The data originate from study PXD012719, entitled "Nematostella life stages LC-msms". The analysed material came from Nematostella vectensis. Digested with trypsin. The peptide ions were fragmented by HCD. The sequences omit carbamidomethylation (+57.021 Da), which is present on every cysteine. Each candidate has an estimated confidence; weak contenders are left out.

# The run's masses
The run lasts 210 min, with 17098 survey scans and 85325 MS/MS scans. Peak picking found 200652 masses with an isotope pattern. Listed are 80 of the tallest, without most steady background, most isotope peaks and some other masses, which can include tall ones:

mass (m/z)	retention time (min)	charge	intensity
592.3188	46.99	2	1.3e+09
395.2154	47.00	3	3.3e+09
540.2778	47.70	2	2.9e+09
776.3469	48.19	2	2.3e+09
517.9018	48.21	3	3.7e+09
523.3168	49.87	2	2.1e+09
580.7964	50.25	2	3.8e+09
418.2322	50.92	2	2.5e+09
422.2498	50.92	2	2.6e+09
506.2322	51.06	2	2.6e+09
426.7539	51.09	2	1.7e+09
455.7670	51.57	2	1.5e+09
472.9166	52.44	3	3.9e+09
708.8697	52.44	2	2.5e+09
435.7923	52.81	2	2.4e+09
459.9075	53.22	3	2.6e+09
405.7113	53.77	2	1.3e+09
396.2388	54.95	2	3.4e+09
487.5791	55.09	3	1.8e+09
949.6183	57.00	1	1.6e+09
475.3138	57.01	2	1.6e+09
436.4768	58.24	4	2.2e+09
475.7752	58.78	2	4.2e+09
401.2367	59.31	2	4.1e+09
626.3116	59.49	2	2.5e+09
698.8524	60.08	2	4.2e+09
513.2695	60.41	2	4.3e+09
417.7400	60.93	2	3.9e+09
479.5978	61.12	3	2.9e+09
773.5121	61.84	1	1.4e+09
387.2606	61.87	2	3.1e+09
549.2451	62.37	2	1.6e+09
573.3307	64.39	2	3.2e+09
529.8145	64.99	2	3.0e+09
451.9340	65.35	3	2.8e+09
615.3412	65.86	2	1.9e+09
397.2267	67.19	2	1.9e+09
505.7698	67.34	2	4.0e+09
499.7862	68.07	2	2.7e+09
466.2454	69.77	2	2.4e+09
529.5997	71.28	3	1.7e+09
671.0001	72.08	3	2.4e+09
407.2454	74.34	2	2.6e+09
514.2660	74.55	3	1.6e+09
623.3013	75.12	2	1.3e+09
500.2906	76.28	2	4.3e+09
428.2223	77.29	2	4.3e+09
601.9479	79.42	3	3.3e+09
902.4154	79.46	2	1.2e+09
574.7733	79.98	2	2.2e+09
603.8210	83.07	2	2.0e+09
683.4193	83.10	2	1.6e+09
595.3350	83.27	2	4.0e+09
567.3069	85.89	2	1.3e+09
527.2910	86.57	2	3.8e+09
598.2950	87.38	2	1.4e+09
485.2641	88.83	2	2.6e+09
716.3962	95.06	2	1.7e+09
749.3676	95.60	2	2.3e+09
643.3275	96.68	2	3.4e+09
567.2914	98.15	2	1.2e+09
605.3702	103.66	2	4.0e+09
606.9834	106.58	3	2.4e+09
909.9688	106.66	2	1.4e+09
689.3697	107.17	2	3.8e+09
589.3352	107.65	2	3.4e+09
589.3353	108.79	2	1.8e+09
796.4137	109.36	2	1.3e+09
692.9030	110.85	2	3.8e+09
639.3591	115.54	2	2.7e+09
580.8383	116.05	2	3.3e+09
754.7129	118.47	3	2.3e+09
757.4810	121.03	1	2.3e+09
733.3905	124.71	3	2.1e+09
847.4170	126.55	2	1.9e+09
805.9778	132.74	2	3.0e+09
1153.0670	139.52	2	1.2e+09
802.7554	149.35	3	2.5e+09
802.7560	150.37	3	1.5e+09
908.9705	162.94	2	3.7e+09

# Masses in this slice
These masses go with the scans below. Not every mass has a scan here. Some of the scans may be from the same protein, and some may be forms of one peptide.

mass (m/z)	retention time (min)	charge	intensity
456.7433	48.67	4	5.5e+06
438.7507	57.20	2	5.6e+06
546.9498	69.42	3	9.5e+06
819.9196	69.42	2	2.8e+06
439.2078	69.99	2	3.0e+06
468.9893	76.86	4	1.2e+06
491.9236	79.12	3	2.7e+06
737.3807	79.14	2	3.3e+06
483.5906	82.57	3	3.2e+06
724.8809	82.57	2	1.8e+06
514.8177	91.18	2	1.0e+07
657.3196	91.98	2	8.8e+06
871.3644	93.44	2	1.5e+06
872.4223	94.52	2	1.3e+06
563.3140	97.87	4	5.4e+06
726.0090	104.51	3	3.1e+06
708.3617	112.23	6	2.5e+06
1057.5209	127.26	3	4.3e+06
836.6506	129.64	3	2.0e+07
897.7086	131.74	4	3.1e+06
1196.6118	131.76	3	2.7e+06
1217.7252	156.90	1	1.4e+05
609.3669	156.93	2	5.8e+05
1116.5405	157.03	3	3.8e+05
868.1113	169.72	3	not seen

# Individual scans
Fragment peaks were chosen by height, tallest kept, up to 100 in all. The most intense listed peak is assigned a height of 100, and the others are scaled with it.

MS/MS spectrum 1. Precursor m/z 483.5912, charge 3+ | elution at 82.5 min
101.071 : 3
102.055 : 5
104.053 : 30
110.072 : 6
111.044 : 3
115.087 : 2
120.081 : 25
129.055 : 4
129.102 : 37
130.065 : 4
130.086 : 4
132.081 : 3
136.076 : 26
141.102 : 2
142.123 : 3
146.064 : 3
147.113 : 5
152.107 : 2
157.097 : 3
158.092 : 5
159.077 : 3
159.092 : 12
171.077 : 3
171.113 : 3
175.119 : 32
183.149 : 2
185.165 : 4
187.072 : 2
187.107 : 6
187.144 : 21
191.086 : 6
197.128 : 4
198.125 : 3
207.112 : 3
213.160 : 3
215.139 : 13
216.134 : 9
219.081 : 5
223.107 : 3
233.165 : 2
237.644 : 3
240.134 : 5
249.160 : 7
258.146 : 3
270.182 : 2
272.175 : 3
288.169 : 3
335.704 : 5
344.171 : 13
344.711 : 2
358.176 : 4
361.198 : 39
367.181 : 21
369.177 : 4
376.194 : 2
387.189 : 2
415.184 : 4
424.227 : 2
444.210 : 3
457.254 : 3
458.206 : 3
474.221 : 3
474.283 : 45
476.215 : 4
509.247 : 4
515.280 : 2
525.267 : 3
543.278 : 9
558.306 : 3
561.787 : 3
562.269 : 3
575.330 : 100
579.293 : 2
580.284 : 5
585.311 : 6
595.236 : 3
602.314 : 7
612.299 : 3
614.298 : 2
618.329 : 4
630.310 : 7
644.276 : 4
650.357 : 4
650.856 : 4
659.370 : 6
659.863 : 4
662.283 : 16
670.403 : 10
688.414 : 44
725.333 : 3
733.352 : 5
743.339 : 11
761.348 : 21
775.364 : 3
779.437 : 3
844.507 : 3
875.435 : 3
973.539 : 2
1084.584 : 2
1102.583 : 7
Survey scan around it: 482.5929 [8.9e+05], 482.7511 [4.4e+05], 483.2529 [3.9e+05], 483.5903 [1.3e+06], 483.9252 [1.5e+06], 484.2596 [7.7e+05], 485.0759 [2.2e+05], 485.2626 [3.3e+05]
Best match: MSKEEGVLTLWR
Estimated probability: 99%
Matched peaks: E immonium (102.055); M immonium (104.053); GV-CO internal (129.102); GV internal (157.097); y1-NH3 (158.092); EG-CO internal (159.077); W immonium (159.092); y1 (175.119); VL-CO internal (185.165); EG internal (187.072); LT-CO internal (187.144); a2 (191.086); LT-H2O internal (197.128); SK-H2O internal (198.125); VL internal (213.160); LT internal (215.139); SK internal (216.134); b2 (219.081); y3²⁺ (237.644); KE-H2O internal (240.134); KE internal (258.146); GVL internal (270.182); y4²⁺ (288.169); y5-H2O²⁺ (335.704); y2-NH3 (344.171); y5²⁺ (344.711); y2 (361.198); KEE-H2O internal (369.177); KEE internal (387.189); EEGV internal (415.184); KEEG internal (444.210); y3-NH3 (457.254); b4-H2O (458.206); SKEE internal (474.221); y3 (474.283); b4 (476.215); y9-NH3²⁺ (543.278); y4-NH3 (558.306); y4 (575.330); b6-H2O (644.276); y11-H2O²⁺ (650.357); y11-NH3²⁺ (650.856); y11²⁺ (659.370); b6 (662.283); y5-H2O (670.403); y5 (688.414); a7 (733.352); b7-H2O (743.339); b7 (761.348); y7 (844.507); y8 (973.539); y9-H2O (1084.584); y9 (1102.583)

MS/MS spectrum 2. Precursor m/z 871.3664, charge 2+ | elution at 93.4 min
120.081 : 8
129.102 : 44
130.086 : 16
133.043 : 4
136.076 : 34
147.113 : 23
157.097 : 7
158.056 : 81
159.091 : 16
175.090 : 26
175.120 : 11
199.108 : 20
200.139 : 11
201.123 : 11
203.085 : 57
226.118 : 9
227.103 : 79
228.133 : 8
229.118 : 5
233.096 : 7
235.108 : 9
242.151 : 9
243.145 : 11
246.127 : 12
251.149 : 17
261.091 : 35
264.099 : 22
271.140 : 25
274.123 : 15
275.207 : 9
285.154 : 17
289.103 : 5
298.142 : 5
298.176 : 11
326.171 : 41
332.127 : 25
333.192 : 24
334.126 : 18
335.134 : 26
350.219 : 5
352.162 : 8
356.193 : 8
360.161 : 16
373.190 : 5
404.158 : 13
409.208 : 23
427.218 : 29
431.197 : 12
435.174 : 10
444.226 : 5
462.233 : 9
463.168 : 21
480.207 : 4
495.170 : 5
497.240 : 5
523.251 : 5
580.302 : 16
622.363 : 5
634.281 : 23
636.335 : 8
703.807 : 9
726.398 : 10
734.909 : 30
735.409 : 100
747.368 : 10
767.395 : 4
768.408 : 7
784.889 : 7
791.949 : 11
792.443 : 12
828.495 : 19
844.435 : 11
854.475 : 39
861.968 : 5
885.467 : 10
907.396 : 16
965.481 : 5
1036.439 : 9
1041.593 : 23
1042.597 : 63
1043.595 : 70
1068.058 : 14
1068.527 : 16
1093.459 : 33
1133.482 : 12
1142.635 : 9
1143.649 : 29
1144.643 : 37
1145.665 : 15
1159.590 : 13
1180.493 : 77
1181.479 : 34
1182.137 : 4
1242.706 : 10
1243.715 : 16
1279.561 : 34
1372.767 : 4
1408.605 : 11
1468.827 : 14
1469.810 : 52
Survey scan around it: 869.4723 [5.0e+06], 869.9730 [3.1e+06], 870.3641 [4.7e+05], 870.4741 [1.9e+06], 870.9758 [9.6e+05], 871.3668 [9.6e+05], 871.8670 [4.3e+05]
Best match: MAMEVSGECLGDEWK
Estimated probability: 99%
Matched peaks: y1-H2O (129.102); y1-NH3 (130.086); C(cam) immonium (133.043); y1 (147.113); W immonium (159.091); a2 (175.090); b2 (203.085); AME internal (332.127); y2 (333.192); b3 (334.126); MEV internal (360.161); AMEV internal (431.197); a4 (435.174); y3-H2O (444.226); y3 (462.233); b4 (463.168); y5 (634.281); y6 (747.368); y7 (907.396); y8 (1036.439); y9 (1093.459); y10 (1180.493); y11 (1279.561); y12 (1408.605)

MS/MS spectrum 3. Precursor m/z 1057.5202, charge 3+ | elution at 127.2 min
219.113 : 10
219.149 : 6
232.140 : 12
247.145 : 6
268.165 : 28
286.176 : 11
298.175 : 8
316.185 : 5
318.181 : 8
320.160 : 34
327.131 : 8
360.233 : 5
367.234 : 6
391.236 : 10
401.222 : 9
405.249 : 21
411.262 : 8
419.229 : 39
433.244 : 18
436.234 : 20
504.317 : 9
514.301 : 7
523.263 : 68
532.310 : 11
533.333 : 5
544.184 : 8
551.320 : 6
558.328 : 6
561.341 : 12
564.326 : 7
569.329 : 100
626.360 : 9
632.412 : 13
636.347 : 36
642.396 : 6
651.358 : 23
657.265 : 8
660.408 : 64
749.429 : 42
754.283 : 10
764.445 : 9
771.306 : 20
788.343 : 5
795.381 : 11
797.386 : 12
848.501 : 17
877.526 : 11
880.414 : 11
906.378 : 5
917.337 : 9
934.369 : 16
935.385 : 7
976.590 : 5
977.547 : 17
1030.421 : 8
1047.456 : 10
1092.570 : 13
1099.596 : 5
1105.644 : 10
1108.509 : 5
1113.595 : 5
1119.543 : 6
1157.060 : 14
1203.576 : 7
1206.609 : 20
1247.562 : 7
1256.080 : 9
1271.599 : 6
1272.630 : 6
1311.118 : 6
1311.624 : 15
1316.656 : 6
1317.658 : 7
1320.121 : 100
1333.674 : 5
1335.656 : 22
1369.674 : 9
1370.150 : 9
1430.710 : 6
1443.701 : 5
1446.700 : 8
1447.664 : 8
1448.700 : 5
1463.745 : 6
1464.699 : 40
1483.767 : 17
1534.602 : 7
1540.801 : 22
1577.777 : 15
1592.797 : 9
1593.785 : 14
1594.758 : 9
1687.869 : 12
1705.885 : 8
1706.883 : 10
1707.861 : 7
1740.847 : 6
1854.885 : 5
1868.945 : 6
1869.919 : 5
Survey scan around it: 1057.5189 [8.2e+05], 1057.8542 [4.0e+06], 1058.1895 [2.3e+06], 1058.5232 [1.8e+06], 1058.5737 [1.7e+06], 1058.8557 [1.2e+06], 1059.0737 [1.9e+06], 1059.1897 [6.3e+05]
Best match: KITAFVPNDGCLNYIEENDEVLISGFGR
Estimated probability: 99%
Matched peaks: y2 (232.140); ITA-H2O internal (268.165); ITA internal (286.176); AFV internal (318.181); TAF internal (320.160); PND internal (327.131); TAFV internal (419.229); ITAF internal (433.244); y4 (436.234); y5 (523.263); PNDGC internal (544.184); b5 (561.341); a6 (632.412); y6 (636.347); b6-H2O (642.396); PNDGCL internal (657.265); b6 (660.408); y7 (749.429); b14²⁺ (797.386); y8 (848.501); y9 (977.547); y10 (1092.570); b11 (1203.576); y11 (1206.609); y22-NH3²⁺ (1247.562); y22²⁺ (1256.080); b12 (1316.656); y12-H2O (1317.658); y12 (1335.656); y24-H2O²⁺ (1370.150); b13 (1430.710); y13-H2O (1446.700); y13-NH3 (1447.664); y13 (1464.699); y14 (1577.777); b14 (1593.785); y15 (1740.847); y16 (1854.885)

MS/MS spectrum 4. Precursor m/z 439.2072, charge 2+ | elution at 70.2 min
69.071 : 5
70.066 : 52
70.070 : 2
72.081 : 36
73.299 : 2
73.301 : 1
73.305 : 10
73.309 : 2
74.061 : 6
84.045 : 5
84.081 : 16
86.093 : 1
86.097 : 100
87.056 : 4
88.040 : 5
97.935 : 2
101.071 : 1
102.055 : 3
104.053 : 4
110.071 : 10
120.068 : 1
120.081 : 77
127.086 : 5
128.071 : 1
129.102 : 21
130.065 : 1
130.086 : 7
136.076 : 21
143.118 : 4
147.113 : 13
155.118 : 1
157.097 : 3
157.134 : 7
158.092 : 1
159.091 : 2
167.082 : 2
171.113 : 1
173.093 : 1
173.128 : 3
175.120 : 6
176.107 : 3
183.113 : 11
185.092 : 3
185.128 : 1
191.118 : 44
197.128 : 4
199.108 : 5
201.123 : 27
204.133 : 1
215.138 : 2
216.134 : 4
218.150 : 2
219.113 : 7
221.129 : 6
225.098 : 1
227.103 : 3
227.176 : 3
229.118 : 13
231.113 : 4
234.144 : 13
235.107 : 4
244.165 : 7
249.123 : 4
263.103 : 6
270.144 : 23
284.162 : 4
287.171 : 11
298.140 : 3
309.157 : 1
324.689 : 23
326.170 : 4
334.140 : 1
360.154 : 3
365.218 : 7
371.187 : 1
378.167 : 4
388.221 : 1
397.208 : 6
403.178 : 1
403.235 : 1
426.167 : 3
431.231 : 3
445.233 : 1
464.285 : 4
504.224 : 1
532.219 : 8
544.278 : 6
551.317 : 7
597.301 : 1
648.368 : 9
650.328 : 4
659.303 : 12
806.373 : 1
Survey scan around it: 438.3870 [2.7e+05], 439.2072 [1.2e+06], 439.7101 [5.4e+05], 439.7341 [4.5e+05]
Best match: AFDFYSK
Estimated probability: 99%
Matched peaks: K-NH3 immonium (84.081); D immonium (88.040); F immonium (120.081); y1-H2O (129.102); y1-NH3 (130.086); Y immonium (136.076); y1 (147.113); a2 (191.118); y2-H2O (216.134); b2 (219.113); y2 (234.144); b3 (334.140); y3 (397.208); DFY internal (426.167); y4 (544.278); y5 (659.303); y6 (806.373)

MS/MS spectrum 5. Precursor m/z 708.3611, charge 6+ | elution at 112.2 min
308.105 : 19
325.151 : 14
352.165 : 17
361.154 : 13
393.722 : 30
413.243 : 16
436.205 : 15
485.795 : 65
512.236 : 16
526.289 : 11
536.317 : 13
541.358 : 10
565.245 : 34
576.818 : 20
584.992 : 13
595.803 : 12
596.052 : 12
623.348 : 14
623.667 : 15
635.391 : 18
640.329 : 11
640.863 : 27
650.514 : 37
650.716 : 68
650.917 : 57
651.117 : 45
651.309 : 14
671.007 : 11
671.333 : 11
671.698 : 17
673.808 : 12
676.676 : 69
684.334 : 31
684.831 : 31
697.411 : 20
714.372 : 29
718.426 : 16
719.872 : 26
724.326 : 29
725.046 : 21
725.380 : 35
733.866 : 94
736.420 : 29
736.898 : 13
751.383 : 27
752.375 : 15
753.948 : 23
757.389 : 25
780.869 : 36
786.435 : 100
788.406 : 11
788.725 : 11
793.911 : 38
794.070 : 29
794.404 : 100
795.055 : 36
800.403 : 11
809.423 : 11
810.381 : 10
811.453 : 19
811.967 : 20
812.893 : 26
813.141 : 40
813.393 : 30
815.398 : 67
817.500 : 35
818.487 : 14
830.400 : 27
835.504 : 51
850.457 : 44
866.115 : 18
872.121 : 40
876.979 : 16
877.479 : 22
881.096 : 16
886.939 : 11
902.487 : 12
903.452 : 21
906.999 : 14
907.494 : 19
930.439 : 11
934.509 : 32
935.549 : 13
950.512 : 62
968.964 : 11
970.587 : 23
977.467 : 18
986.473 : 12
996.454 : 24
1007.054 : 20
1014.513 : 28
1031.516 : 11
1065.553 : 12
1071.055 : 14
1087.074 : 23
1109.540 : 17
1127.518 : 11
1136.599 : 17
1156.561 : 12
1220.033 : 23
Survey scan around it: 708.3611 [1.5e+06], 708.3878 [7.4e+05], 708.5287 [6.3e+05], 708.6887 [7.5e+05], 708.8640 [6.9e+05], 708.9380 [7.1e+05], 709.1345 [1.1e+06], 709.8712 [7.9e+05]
Best match: CKFEPPIFHPNVYPSGTVCLSLLDEEKDWRPAVTIK isolated at M+2
Estimated probability: 90%
Matched peaks: TVC internal (361.154); b3 (436.205); y8²⁺ (485.795); b4 (565.245); y17³⁺ (671.698); b11²⁺ (684.334); b11²⁺ 13C (684.831); y18³⁺ (725.046); y18³⁺ 13C (725.380); b12²⁺ (733.866); y13²⁺ (793.911); b13²⁺ (815.398); y14²⁺ (850.457); y23³⁺ (872.121); y15²⁺ (906.999); y15²⁺ 13C (907.494); y16²⁺ (950.512); y8 (970.587); b17-H2O²⁺ (977.467); b17²⁺ (986.473); y17²⁺ (1007.054); y18²⁺ (1087.074); y19²⁺ (1136.599); b9 (1156.561)

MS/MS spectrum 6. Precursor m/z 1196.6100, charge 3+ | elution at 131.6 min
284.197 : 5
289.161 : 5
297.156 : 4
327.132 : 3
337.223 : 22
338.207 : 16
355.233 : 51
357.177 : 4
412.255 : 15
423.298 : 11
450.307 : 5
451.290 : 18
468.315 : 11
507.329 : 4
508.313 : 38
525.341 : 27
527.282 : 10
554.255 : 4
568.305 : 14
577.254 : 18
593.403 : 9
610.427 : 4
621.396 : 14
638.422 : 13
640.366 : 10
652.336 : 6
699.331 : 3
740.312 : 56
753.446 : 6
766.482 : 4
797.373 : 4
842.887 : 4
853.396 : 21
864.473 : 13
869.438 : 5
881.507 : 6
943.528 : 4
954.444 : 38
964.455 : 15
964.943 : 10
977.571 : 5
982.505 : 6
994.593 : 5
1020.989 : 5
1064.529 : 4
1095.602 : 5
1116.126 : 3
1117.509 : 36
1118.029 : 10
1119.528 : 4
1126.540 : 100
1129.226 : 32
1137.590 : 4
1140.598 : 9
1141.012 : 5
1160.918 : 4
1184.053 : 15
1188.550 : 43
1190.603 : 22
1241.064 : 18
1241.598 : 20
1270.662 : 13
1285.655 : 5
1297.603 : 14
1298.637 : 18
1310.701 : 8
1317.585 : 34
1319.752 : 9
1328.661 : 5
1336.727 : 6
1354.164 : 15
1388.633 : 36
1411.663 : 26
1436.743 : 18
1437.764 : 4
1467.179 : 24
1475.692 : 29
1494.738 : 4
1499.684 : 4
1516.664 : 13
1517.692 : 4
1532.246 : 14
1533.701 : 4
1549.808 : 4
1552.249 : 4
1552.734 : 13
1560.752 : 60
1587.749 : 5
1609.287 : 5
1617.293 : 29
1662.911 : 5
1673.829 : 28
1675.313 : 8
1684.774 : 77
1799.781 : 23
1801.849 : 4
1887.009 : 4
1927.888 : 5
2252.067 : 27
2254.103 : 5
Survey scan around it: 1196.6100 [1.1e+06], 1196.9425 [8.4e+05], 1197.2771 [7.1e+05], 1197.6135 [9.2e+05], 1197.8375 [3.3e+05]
Best match: QILLGIQDLLNDPNIKDPAQAEAYTIYCQNR
Estimated probability: 99%
Matched peaks: LLG internal (284.197); y2 (289.161); PAQ internal (297.156); NDP internal (327.132); b3-H2O (337.223); b3-NH3 (338.207); b3 (355.233); IQD internal (357.177); LGIQ internal (412.255); b4-H2O (450.307); b4-NH3 (451.290); b4 (468.315); b5-H2O (507.329); b5-NH3 (508.313); b5 (525.341); PNIKD internal (568.305); y4 (577.254); a6 (610.427); b6-NH3 (621.396); b6 (638.422); y5 (740.312); b7 (766.482); y14²⁺ (842.887); y6 (853.396); b8-NH3 (864.473); b8 (881.507); b17-H2O²⁺ (943.528); y7 (954.444); y16²⁺ (964.455); b9-NH3 (977.571); b9 (994.593); y17²⁺ (1020.989); y8 (1117.509); y19-NH3²⁺ (1118.029); y19²⁺ (1126.540); y20²⁺ (1184.053); y9 (1188.550); p-H2O³⁺ (1190.603); y21²⁺ (1241.064); y22²⁺ (1297.603); y10 (1317.585); b12 (1336.727); y23²⁺ (1354.164); y11 (1388.633); y24²⁺ (1411.663); y25-NH3²⁺ (1467.179); y25²⁺ (1475.692); y12 (1516.664); y26²⁺ (1532.246); y27-NH3²⁺ (1552.249); y27²⁺ (1560.752); y28²⁺ (1617.293); y29²⁺ (1673.829); y14 (1684.774); y15 (1799.781); b17-NH3 (1887.009); y16 (1927.888); y19 (2252.067)

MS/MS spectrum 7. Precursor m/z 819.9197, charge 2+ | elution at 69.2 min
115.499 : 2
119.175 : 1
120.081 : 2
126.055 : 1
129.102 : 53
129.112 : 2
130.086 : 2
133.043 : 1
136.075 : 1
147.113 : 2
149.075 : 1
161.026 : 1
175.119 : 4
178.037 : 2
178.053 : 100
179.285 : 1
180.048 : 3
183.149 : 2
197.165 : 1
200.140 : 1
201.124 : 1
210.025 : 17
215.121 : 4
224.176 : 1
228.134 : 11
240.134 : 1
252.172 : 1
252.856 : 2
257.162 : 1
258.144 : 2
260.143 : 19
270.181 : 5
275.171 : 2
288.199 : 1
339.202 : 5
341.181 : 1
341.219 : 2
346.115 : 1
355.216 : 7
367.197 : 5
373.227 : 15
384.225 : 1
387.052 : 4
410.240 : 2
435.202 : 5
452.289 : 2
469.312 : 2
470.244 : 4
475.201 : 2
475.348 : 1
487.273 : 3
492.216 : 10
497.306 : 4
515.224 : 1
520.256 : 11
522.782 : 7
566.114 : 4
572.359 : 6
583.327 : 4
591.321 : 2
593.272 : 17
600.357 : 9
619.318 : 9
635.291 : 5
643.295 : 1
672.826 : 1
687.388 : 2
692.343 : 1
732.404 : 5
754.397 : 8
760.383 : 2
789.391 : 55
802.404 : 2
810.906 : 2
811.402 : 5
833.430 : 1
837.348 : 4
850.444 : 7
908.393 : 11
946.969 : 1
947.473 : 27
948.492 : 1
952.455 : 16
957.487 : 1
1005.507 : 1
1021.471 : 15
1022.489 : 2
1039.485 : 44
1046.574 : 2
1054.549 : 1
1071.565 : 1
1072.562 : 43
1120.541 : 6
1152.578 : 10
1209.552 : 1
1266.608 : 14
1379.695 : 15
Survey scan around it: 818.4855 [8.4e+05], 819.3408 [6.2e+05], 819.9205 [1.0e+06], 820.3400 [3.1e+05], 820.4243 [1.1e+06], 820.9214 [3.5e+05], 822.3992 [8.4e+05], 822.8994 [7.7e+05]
Best match: MKLNISYPVTGCQK
Estimated probability: 99%
Matched peaks: y1-H2O (129.102); y1-NH3 (130.086); C(cam) immonium (133.043); Y immonium (136.075); y1 (147.113); LN-CO internal (200.140); IS internal (201.124); LN internal (228.134); y2-H2O (257.162); y2-NH3 (258.144); b2 (260.143); y2 (275.171); LNI internal (341.219); GCQ internal (346.115); b3-H2O (355.216); b3 (373.227); y3 (435.202); KLNI internal (469.312); b4-NH3 (470.244); y4-NH3 (475.201); b4 (487.273); y4 (492.216); y9²⁺ (520.256); a5 (572.359); b5-NH3 (583.327); y5 (593.272); b5 (600.357); b6 (687.388); y6 (692.343); y13²⁺ (754.397); y7 (789.391); p-H2O²⁺ (810.906); p-NH3²⁺ (811.402); b7-NH3 (833.430); b7 (850.444); y8 (952.455); y9-H2O (1021.471); y9 (1039.485); b9 (1046.574); y10 (1152.578); y11 (1266.608); y12 (1379.695)

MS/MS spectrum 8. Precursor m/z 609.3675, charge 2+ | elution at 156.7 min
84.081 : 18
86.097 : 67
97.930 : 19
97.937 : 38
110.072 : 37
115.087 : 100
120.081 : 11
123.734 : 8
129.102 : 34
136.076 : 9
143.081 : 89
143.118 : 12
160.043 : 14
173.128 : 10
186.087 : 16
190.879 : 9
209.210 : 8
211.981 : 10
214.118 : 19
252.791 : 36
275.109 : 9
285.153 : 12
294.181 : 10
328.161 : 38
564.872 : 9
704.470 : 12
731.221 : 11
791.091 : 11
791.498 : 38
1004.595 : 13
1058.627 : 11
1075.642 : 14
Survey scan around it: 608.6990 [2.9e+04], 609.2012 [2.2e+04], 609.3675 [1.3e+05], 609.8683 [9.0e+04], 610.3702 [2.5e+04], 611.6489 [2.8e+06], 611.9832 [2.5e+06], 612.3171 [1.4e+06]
Best match: (carb)-VANVSLLALFK
Estimated probability: 85%
Also possible: other, 15%
Matched peaks: K-NH3 immonium (84.081); L/I immonium (86.097); a1 (115.087); F immonium (120.081); y1-H2O (129.102); b1 (143.081); AN internal (186.087); b2 (214.118); ANV internal (285.153); y2 (294.181); b3 (328.161); y6 (704.470); y7 (791.498); y10-NH3 (1058.627); y10 (1075.642)

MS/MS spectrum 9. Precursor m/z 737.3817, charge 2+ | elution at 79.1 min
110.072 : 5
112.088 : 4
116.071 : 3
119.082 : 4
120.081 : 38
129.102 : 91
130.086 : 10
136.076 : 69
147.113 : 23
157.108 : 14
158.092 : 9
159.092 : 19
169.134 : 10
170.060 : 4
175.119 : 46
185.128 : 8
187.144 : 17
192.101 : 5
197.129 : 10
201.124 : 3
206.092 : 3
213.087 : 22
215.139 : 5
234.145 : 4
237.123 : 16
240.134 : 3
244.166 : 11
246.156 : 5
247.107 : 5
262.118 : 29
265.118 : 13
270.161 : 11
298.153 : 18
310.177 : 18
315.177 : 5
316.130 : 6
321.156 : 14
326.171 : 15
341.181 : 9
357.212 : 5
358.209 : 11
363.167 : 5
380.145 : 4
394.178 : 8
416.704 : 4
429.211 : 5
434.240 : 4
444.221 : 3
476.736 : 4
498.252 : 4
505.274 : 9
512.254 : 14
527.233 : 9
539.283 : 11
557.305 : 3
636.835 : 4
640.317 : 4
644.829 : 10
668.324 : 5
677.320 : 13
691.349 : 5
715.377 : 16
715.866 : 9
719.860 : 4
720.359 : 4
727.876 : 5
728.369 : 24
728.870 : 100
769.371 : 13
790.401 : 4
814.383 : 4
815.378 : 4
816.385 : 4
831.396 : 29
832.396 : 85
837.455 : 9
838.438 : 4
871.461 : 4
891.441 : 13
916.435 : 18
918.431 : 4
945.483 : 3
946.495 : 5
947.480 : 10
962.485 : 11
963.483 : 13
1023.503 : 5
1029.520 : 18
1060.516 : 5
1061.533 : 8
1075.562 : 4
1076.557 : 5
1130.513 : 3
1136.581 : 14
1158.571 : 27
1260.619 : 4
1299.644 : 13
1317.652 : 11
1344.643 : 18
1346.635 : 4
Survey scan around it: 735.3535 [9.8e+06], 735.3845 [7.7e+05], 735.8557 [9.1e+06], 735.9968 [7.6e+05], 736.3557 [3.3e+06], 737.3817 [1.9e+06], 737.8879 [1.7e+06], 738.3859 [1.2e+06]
Best match: RGYTNVFNALYR
Estimated probability: 99%
Matched peaks: R-NH3 immonium (112.088); F immonium (120.081); Y immonium (136.076); y1-H2O (157.108); y1-NH3 (158.092); y1 (175.119); y2-NH3 (321.156); y3-NH3 (434.240); b8²⁺ (476.736); y4-NH3 (505.274); b9²⁺ (512.254); b6 (691.349); p-H2O²⁺ (728.369); p-NH3²⁺ (728.870); b9 (1023.503); b10 (1136.581); y10 (1260.619); b11 (1299.644); y11 (1317.652)

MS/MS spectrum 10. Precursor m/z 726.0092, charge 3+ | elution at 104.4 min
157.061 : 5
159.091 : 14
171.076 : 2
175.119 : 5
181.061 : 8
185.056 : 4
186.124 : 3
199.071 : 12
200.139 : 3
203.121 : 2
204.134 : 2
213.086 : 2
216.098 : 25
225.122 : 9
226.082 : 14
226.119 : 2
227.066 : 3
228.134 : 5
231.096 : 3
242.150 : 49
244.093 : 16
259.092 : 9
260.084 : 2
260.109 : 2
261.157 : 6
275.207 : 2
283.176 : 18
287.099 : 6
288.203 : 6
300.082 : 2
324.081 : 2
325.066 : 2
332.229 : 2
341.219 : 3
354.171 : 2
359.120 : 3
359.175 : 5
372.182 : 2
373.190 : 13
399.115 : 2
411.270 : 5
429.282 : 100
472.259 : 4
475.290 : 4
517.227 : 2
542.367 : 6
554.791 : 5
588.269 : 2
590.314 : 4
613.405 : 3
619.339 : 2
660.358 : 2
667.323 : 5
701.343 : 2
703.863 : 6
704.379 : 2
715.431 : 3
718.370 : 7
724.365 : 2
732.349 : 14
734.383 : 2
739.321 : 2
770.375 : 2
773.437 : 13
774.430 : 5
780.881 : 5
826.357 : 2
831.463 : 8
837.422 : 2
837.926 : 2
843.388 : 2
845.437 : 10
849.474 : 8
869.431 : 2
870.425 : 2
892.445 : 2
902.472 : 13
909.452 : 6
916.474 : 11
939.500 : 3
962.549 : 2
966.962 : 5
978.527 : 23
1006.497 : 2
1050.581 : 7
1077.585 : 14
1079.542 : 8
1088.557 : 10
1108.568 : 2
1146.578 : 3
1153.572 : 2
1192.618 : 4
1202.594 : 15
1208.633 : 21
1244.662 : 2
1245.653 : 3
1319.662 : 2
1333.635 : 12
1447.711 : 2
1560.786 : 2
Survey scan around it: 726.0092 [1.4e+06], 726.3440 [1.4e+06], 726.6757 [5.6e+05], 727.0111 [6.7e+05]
Best match: NEDGSLNLMNWECAIPGKK
Estimated probability: 99%
Matched peaks: W immonium (159.091); a2 (216.098); b2-H2O (226.082); b2-NH3 (227.066); b2 (244.093); y2 (275.207); PGK internal (283.176); y3 (332.229); LNL internal (341.219); b3 (359.120); NLM internal (359.175); b4-NH3 (399.115); y4-H2O (411.270); y4 (429.282); LNLM internal (472.259); y5 (542.367); y6 (613.405); y11²⁺ (667.323); y7 (773.437); y13²⁺ (780.881); b8-NH3 (826.357); y14²⁺ (837.422); y14²⁺ 13C (837.926); b8 (843.388); y8 (902.472); y16²⁺ (909.452); y17²⁺ (966.962); y9 (1088.557); y10 (1202.594); y11 (1333.635); y13 (1560.786)

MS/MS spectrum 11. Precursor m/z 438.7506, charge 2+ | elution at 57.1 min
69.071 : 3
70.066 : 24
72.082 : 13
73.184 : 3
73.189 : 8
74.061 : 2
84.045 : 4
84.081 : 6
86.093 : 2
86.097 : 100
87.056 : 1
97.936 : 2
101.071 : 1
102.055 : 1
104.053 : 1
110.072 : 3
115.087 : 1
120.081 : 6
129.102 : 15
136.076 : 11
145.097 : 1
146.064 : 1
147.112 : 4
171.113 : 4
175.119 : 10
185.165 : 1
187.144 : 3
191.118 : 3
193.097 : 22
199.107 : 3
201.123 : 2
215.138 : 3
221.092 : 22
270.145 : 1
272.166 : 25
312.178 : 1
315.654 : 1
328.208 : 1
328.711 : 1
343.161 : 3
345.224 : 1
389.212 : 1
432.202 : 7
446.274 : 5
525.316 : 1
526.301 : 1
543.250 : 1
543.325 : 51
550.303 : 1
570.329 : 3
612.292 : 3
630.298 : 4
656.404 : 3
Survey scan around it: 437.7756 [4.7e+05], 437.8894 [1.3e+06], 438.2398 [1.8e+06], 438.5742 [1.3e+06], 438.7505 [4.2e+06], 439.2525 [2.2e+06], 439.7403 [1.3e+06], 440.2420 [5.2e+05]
Best match: GYIPTAVR
Estimated probability: 98%
Matched peaks: P immonium (70.066); V immonium (72.082); T immonium (74.061); L/I immonium (86.097); Y immonium (136.076); AV internal (171.113); y1 (175.119); a2 (193.097); PT internal (199.107); b2 (221.092); PTA internal (270.145); y5²⁺ (272.166); y6²⁺ (328.711); y3 (345.224); y4 (446.274); y5-H2O (525.316); y5-NH3 (526.301); y5 (543.325); y6 (656.404)

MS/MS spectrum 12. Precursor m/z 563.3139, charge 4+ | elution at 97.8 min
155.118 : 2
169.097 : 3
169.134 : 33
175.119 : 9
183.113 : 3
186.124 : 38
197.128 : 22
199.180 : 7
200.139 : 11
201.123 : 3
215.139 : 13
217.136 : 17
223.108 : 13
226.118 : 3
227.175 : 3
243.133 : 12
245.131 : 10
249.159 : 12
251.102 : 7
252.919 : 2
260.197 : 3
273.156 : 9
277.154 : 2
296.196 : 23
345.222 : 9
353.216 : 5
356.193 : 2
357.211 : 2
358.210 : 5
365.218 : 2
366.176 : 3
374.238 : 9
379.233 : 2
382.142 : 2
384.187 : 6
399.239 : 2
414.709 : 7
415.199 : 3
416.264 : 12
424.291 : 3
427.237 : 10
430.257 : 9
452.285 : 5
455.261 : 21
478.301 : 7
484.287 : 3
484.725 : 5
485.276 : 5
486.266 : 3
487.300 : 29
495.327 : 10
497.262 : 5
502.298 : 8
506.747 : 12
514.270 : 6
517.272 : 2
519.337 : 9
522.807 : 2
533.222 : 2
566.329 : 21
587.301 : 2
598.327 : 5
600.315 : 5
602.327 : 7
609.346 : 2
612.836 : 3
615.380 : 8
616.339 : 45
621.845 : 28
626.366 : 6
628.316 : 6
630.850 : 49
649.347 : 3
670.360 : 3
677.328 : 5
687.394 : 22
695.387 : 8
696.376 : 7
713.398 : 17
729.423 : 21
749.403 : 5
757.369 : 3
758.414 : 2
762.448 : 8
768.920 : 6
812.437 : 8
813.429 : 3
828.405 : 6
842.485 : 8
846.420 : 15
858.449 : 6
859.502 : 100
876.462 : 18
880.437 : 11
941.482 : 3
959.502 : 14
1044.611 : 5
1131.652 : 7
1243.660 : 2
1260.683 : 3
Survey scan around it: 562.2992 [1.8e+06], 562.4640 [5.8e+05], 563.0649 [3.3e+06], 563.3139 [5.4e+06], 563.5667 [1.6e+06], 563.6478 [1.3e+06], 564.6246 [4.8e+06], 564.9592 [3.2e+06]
Best match: unknown

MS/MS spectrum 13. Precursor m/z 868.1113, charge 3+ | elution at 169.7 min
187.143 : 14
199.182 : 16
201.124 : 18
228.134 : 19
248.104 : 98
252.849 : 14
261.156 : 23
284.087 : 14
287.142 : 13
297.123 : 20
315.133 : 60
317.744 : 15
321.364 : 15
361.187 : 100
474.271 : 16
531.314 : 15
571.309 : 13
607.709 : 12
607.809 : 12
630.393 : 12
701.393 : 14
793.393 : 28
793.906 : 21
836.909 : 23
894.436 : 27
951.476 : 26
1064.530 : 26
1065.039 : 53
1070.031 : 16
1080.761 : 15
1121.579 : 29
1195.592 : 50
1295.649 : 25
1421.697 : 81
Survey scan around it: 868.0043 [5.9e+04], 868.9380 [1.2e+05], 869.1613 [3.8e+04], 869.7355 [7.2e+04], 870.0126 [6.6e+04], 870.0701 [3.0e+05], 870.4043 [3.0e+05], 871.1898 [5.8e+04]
Best match: unknown

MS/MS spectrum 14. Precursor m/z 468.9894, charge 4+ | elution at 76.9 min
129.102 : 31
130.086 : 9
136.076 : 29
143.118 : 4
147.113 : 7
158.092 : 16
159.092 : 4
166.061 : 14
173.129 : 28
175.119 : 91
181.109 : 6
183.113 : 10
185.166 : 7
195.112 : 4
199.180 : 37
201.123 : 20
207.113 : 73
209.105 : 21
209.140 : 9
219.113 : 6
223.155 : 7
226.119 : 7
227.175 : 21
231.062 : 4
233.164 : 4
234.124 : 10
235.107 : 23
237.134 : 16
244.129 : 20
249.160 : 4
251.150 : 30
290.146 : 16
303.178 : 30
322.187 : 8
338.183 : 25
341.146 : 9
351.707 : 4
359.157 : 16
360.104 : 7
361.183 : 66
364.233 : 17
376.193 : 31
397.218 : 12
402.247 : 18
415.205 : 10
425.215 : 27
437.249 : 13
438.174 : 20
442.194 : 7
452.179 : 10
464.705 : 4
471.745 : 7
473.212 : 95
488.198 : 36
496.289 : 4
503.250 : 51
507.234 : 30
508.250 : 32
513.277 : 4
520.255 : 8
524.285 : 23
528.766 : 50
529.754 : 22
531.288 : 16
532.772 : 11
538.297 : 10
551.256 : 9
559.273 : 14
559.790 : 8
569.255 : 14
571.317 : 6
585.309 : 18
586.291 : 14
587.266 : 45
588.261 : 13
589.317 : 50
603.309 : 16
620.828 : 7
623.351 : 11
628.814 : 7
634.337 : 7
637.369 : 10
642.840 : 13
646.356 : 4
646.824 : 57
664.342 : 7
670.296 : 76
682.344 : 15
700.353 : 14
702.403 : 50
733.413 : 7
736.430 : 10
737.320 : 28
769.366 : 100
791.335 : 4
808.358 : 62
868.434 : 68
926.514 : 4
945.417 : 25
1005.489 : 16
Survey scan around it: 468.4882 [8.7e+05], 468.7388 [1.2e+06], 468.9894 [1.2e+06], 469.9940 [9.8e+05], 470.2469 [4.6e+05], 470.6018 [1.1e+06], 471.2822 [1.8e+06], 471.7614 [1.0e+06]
Best match: KDDEVLLIHANDFADR isolated at M+2
Estimated probability: 99%
Matched peaks: y1-NH3 (158.092); y1 (175.119); b2-H2O (226.119); b2 (244.129); y2 (290.146); IHA internal (322.187); b3-H2O (341.146); b3 (359.157); DDE internal (360.104); y3 (361.183); LIH internal (364.233); HAND internal (438.174); y8-NH3²⁺ (464.705); y8²⁺ (473.212); b4 (488.198); y4 (508.250); y9²⁺ (529.754); a5 (559.273); b5-H2O (569.255); y10²⁺ (586.291); b5 (587.266); y11²⁺ (642.840); b12²⁺ (682.344); b6 (700.353); y6 (737.320); y7-NH3 (791.335); y7 (808.358); b8 (926.514); y8 (945.417)

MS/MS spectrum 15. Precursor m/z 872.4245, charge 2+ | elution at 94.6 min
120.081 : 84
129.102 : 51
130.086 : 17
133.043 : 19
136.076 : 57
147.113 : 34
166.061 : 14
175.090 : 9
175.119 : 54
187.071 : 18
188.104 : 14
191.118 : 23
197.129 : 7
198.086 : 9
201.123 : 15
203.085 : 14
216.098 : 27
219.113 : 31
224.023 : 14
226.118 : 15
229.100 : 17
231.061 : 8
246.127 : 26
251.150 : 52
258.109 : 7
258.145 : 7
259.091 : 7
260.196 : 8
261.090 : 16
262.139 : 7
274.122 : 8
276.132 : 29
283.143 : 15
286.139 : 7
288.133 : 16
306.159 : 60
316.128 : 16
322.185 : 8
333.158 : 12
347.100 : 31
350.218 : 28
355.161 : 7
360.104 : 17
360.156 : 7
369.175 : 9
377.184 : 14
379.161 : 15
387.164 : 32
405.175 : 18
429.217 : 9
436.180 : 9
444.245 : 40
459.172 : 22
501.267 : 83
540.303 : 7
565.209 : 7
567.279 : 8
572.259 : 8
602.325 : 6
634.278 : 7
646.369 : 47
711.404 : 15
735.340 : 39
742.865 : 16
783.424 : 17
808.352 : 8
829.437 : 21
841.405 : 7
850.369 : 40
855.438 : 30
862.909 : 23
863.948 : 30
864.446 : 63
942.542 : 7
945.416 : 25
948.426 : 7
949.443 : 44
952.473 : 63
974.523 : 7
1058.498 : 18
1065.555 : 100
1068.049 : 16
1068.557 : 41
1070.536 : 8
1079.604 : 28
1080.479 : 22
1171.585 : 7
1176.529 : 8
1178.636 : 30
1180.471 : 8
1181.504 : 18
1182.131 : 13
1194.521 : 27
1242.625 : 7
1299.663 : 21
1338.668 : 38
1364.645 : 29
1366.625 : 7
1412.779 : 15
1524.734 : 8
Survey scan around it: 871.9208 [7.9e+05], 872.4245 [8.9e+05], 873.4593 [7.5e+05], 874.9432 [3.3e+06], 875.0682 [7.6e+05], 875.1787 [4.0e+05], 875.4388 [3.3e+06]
Best match: DDEVLLIHANDFADR isolated at M+1
Estimated probability: 80%
Also possible: other, 20%
Matched peaks: F immonium (120.081); y1 (175.119); b2 (231.061); b3 (360.104); b4 (459.172); b5 (572.259); y7 (808.352); p-H2O²⁺ (862.909); y8 (945.416); y9 (1058.498); y10 (1171.585); b12-H2O (1364.645)

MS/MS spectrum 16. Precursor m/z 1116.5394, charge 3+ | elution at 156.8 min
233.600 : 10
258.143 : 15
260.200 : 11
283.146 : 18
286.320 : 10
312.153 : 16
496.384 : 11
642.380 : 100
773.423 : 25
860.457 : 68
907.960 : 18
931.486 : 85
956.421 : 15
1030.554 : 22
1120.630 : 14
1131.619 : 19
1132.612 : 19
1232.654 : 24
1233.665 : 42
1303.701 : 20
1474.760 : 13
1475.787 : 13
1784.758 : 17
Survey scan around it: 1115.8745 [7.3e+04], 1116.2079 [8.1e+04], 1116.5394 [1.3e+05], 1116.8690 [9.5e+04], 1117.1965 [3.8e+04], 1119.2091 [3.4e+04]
Best match: YFEDNIVCHFGASMISGLATTVASMPVDIAK isolated at M+3
Estimated probability: 85%
Also possible: YFEDN(deam)IVCHFGASMISGLATTVASMPVDIAK isolated at M+2, 5%
The extra dalton could be deamidation or an isotope peak.
Matched peaks for the leading candidate: ISG internal (258.143); a2 (283.146); PVD internal (312.153); y6 (642.380); y7 (773.423); y8 (860.457); y9 (931.486); b17-NH3²⁺ (956.421); y10 (1030.554); y11 (1131.619); y11 13C (1132.612); y12 (1232.654); y12 13C (1233.665); y13 (1303.701); b15 (1784.758)

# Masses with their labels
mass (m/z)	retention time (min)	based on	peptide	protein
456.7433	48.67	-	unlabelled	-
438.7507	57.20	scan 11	GYIPTAVR	Mitochondrial 2-oxoglutarate/malate carrier protein (A7RL59)
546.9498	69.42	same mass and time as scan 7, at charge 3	MKLNISYPVTGCQK	40S ribosomal protein S6 (A7SGC3)
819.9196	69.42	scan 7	MKLNISYPVTGCQK	40S ribosomal protein S6 (A7SGC3)
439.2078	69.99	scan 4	AFDFYSK	UspA domain-containing protein (A7SNQ4)
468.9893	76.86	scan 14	KDDEVLLIHANDFADR isolated at M+2	UspA domain-containing protein (A7SNQ4)
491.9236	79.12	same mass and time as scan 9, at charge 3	RGYTNVFNALYR	Mitochondrial 2-oxoglutarate/malate carrier protein (A7RL59)
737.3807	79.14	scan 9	RGYTNVFNALYR	Mitochondrial 2-oxoglutarate/malate carrier protein (A7RL59)
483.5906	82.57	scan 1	MSKEEGVLTLWR	Mitochondrial 2-oxoglutarate/malate carrier protein (A7RL59)
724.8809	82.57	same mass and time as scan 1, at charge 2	MSKEEGVLTLWR	Mitochondrial 2-oxoglutarate/malate carrier protein (A7RL59)
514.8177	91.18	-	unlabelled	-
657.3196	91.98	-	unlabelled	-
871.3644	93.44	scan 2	MAMEVSGECLGDEWK	40S ribosomal protein S6 (A7SGC3)
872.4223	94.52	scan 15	DDEVLLIHANDFADR isolated at M+1 (uncertain)	UspA domain-containing protein (A7SNQ4), if the peptide is right
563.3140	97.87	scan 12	unlabelled	-
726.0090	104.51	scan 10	NEDGSLNLMNWECAIPGKK	UBC core domain-containing protein (A7RJU1)
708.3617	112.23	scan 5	CKFEPPIFHPNVYPSGTVCLSLLDEEKDWRPAVTIK isolated at M+2	UBC core domain-containing protein (A7RJU1)
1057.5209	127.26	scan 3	KITAFVPNDGCLNYIEENDEVLISGFGR	Small ribosomal subunit protein uS12 (A7RFJ1)
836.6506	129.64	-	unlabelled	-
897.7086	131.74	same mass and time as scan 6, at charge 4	QILLGIQDLLNDPNIKDPAQAEAYTIYCQNR	UBC core domain-containing protein (A7RJU1)
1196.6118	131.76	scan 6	QILLGIQDLLNDPNIKDPAQAEAYTIYCQNR	UBC core domain-containing protein (A7RJU1)
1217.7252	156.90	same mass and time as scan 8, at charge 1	(carb)-VANVSLLALFK	Small ribosomal subunit protein uS12 (A7RFJ1)
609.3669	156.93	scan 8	(carb)-VANVSLLALFK	Small ribosomal subunit protein uS12 (A7RFJ1)
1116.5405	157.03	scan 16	YFEDNIVCHFGASMISGLATTVASMPVDIAK isolated at M+3	Mitochondrial 2-oxoglutarate/malate carrier protein (A7RL59)
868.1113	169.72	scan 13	unlabelled	-

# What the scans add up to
- Scans 1, 9, 11 and 16: 4 peptides of Mitochondrial 2-oxoglutarate/malate carrier protein (NEMVEDRAFT_v1g239058, A7RL59). These scans cover residues 148-179 and 203-233 of its 307 residues.
- Scans 2 and 7: 2 peptides of 40S ribosomal protein S6 (NEMVEDRAFT_v1g245093, A7SGC3). These scans cover residues 1-14 and 32-46 of its 245 residues.
- Scans 3 and 8: 2 peptides of Small ribosomal subunit protein uS12 (NEMVEDRAFT_v1g177191, A7RFJ1). These scans cover residues 80-107 and 125-135 of its 143 residues.
- Scans 4 and 14: 2 peptides of UspA domain-containing protein (NEMVEDRAFT_v1g246422, A7SNQ4). These scans cover residues 23-29 and 34-49 of its 169 residues. Scan 15 may belong here too.
- Scans 5, 6 and 10: 3 peptides of UBC core domain-containing protein (NEMVEDRAFT_v1g159579, A7RJU1). These scans cover residues 31-49 and 75-141 of its 158 residues.